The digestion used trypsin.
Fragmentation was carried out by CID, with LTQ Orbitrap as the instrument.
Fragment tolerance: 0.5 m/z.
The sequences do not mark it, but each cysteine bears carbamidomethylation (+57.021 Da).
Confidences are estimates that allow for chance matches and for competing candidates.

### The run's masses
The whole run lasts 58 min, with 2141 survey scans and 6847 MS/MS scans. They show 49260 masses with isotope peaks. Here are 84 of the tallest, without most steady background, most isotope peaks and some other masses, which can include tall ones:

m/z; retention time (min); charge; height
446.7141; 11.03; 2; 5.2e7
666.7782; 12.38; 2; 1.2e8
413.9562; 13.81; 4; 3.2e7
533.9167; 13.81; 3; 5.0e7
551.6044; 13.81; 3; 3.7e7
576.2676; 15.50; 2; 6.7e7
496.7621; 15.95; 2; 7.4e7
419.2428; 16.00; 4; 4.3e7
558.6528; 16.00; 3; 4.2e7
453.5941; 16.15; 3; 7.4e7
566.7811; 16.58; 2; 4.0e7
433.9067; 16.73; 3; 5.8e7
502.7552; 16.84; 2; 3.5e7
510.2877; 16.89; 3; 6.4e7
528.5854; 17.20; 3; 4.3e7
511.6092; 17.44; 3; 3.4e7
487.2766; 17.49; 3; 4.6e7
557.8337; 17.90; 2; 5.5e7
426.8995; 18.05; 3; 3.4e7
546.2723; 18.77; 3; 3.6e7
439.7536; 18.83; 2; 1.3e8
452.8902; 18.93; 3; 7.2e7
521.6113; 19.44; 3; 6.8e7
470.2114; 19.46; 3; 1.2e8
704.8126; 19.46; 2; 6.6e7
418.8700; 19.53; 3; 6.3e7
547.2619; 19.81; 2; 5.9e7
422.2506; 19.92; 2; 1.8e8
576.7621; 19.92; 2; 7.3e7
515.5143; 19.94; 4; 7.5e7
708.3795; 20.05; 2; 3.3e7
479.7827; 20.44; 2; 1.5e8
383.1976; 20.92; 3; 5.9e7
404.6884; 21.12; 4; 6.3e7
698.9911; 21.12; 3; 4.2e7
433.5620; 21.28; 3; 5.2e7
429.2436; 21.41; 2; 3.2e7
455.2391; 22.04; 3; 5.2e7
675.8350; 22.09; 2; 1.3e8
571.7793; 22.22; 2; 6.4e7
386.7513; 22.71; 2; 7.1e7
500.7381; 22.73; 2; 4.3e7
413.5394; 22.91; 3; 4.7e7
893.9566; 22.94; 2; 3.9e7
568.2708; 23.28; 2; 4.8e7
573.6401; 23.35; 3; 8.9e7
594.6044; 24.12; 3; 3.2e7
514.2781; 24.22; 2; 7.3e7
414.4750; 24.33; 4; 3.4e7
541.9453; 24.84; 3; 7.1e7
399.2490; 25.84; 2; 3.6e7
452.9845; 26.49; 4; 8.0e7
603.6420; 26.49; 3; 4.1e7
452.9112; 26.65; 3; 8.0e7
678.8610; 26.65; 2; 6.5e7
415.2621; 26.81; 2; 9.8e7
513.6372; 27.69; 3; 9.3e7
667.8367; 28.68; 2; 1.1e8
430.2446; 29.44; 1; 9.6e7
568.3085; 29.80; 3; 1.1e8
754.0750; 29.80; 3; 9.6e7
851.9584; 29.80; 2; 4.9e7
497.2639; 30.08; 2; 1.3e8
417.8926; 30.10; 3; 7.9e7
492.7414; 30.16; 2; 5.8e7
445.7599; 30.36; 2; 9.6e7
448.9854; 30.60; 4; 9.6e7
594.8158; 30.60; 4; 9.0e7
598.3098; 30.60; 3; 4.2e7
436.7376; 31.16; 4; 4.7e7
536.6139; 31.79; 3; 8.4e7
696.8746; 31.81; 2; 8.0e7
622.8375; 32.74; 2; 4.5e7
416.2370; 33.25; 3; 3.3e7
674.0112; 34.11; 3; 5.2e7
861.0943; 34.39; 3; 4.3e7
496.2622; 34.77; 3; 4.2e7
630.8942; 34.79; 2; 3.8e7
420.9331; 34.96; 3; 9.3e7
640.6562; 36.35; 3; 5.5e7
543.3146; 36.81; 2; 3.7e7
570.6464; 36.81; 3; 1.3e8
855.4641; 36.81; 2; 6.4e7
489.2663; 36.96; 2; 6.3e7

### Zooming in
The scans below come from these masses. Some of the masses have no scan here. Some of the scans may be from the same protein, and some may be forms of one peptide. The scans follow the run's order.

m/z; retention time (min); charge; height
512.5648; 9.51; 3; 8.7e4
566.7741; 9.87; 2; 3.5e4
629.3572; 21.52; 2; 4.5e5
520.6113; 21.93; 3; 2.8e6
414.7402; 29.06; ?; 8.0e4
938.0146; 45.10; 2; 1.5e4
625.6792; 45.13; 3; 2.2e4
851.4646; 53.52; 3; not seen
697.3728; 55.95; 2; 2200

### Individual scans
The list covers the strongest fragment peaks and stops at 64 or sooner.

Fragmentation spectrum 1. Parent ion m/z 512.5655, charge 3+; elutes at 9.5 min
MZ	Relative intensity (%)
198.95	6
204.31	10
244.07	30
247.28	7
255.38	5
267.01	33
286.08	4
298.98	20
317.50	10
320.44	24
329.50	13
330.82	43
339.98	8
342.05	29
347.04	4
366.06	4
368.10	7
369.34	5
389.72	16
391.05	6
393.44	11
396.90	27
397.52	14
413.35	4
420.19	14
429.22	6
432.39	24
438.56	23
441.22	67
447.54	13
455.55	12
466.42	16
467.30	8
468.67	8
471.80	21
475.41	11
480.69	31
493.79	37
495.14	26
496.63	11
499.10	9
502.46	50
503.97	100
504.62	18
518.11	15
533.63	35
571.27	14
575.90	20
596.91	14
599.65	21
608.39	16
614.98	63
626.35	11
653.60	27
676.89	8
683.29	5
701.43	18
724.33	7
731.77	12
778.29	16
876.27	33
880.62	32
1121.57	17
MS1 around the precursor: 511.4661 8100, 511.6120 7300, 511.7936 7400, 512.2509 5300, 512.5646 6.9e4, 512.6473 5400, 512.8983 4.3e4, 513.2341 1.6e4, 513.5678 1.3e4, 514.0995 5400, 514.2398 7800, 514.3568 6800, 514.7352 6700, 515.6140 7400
ID: CFPQMDPAERER 80%
Annotated peaks: 330.82: y5++, 502.46: y8++ +MDP, 614.98: y10++ +PQ, 876.27: b7, 438.56: b7++, 571.27: y4-H2O

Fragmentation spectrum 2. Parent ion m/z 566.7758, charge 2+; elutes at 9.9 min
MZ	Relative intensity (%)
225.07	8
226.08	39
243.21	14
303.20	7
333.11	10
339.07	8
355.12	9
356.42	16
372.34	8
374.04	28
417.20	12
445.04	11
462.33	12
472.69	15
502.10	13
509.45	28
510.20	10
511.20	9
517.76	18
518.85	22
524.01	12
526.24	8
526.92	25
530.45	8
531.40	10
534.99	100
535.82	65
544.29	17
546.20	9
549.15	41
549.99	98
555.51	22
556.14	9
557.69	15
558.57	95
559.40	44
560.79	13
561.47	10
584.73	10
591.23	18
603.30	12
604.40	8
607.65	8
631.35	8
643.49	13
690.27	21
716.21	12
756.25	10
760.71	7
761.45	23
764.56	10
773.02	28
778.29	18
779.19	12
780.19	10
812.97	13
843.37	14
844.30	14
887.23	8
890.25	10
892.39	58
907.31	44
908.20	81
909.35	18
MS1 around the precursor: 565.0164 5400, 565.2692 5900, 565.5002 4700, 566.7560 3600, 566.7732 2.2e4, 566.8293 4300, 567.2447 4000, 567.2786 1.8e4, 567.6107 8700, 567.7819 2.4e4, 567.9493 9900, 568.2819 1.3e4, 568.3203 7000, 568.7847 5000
ID: unidentified

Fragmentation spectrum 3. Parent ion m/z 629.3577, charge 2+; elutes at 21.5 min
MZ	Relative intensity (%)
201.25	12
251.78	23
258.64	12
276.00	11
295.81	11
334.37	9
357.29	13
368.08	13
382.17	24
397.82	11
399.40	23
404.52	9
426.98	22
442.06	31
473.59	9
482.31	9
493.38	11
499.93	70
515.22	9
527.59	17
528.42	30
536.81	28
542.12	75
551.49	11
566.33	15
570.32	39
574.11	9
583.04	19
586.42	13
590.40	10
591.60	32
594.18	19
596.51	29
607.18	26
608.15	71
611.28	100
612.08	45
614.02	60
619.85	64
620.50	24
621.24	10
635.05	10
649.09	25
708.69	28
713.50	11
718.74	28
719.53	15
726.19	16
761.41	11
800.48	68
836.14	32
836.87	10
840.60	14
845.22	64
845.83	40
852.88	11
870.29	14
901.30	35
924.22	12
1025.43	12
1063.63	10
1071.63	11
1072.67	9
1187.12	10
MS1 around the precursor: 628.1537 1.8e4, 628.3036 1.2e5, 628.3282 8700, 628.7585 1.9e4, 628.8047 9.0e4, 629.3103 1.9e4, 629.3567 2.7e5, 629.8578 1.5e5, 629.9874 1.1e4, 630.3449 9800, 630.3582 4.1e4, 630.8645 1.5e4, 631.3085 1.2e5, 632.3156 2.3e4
ID: VGTVTPDVATAVK 30%
Annotated peaks: 800.48: y8, 901.30: y9 +T, 551.49: y11++ +TV, 357.29: b4, 840.60: b9, 620.50: precursor-H2O++

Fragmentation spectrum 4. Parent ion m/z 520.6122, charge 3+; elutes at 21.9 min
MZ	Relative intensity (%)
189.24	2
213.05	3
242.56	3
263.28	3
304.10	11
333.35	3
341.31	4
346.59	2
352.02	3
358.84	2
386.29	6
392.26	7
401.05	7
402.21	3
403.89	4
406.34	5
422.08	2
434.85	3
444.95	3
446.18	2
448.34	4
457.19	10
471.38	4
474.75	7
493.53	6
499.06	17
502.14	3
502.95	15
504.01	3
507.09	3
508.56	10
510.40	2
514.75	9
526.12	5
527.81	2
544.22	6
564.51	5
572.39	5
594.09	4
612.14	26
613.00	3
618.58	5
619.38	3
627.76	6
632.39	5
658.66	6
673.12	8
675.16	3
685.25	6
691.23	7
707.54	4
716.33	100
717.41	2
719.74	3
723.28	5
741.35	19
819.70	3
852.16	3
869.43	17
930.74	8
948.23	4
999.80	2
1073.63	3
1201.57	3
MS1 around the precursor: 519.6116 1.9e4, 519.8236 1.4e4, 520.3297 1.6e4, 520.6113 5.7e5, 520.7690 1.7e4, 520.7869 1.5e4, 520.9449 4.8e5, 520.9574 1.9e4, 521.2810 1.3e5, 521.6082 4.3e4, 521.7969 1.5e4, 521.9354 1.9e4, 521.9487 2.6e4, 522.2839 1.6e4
ID: EKQGDSAGATLARQK 40%
Annotated peaks: 386.29: b3 +EKQ, 716.33: y6 or b7, 514.75: precursor-H2O+++

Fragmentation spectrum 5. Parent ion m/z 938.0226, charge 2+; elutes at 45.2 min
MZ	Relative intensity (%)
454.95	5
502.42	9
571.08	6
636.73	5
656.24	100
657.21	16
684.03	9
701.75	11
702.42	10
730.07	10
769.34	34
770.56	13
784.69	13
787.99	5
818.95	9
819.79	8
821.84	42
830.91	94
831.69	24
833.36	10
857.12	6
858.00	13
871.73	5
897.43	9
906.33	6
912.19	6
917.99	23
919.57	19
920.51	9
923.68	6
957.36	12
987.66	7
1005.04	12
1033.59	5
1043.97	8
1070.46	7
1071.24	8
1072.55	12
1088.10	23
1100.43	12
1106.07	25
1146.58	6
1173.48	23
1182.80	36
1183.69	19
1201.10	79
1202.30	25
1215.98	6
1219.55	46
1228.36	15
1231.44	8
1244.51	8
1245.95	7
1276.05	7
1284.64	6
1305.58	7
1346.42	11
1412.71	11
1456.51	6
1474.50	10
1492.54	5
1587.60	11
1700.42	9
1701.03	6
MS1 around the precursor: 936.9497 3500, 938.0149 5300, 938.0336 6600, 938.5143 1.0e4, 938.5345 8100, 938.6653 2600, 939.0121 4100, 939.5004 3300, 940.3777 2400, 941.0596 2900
ID: ALM[+15.9949]M[+15.9949]QAVIQATRQIIR 90%
Annotated peaks: 1474.50: b13, 1587.60: b14 +I, 1701.03: b15 +I, 1072.55: b10-NH3, 1173.48: b11-NH3

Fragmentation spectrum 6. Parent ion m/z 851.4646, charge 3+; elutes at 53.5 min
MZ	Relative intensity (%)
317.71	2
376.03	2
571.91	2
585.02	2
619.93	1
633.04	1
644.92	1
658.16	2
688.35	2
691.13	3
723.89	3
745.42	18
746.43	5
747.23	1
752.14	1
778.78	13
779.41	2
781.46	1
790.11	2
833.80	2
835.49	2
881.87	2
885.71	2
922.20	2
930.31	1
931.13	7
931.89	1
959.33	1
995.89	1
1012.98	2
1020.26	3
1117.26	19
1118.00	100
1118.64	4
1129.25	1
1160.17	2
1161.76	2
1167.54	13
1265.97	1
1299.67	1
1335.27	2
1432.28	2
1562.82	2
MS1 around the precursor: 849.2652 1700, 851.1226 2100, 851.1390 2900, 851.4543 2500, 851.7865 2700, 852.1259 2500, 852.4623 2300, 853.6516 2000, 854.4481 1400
ID: AFVPLYVAEDSGIEEKIETIVTK selected as M+1 90%
Protein: Formate--tetrahydrofolate ligase (fhs, A0A2T5IKT3)
Annotated peaks: 723.89: y13++, 881.87: y16++ +AED, 931.13: y17++ +V, 1118.00: y20++ +PLY, 745.42: y20+++, 1167.54: y21++ +V, 778.78: y21+++

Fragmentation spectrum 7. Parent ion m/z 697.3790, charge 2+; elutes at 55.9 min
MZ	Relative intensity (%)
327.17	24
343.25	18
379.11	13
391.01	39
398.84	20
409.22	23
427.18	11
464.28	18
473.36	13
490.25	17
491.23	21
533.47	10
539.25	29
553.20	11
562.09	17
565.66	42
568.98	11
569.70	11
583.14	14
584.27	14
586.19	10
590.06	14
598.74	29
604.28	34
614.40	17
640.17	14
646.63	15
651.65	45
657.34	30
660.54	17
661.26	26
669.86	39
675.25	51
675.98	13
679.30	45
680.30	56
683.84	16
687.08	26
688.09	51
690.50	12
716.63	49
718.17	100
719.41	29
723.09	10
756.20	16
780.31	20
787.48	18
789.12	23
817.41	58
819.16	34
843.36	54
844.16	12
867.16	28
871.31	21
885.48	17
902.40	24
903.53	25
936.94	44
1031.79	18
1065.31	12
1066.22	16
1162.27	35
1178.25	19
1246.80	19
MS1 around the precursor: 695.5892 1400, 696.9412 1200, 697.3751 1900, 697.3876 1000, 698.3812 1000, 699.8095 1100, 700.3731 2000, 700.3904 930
ID: TLLYAINGGVDEK selected as M+1 90%
Protein: Formate acetyltransferase (C8U37_10827, A0A2T5IKY9)
Annotated peaks: 391.01: y3 +DEK, 490.25: y4 +V, 604.28: y6 +GG, 718.17: y7 +N, 902.40: y9 +AI, 1065.31: y10 +Y, 533.47: y10++, 491.23: b4, 562.09: b5 +A, 675.25: b6 +I, 903.53: b9 +NGG, 586.19: y6-H2O, 657.34: b6-H2O, 885.48: b9-H2O or y9-NH3, 688.09: precursor-H2O++

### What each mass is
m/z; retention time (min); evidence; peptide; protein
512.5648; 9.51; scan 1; CFPQMDPAERER (uncertain); -
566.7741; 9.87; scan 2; unknown; -
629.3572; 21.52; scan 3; VGTVTPDVATAVK (only a guess); -
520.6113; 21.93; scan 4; EKQGDSAGATLARQK (only a guess); -
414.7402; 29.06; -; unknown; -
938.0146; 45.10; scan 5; ALM[+15.9949]M[+15.9949]QAVIQATRQIIR; -
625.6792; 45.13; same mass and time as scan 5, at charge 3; ALM[+15.9949]M[+15.9949]QAVIQATRQIIR; -
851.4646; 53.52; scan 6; AFVPLYVAEDSGIEEKIETIVTK selected as M+1; fhs
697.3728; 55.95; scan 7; TLLYAINGGVDEK selected as M+1; Formate acetyltransferase (A0A2T5IKY9)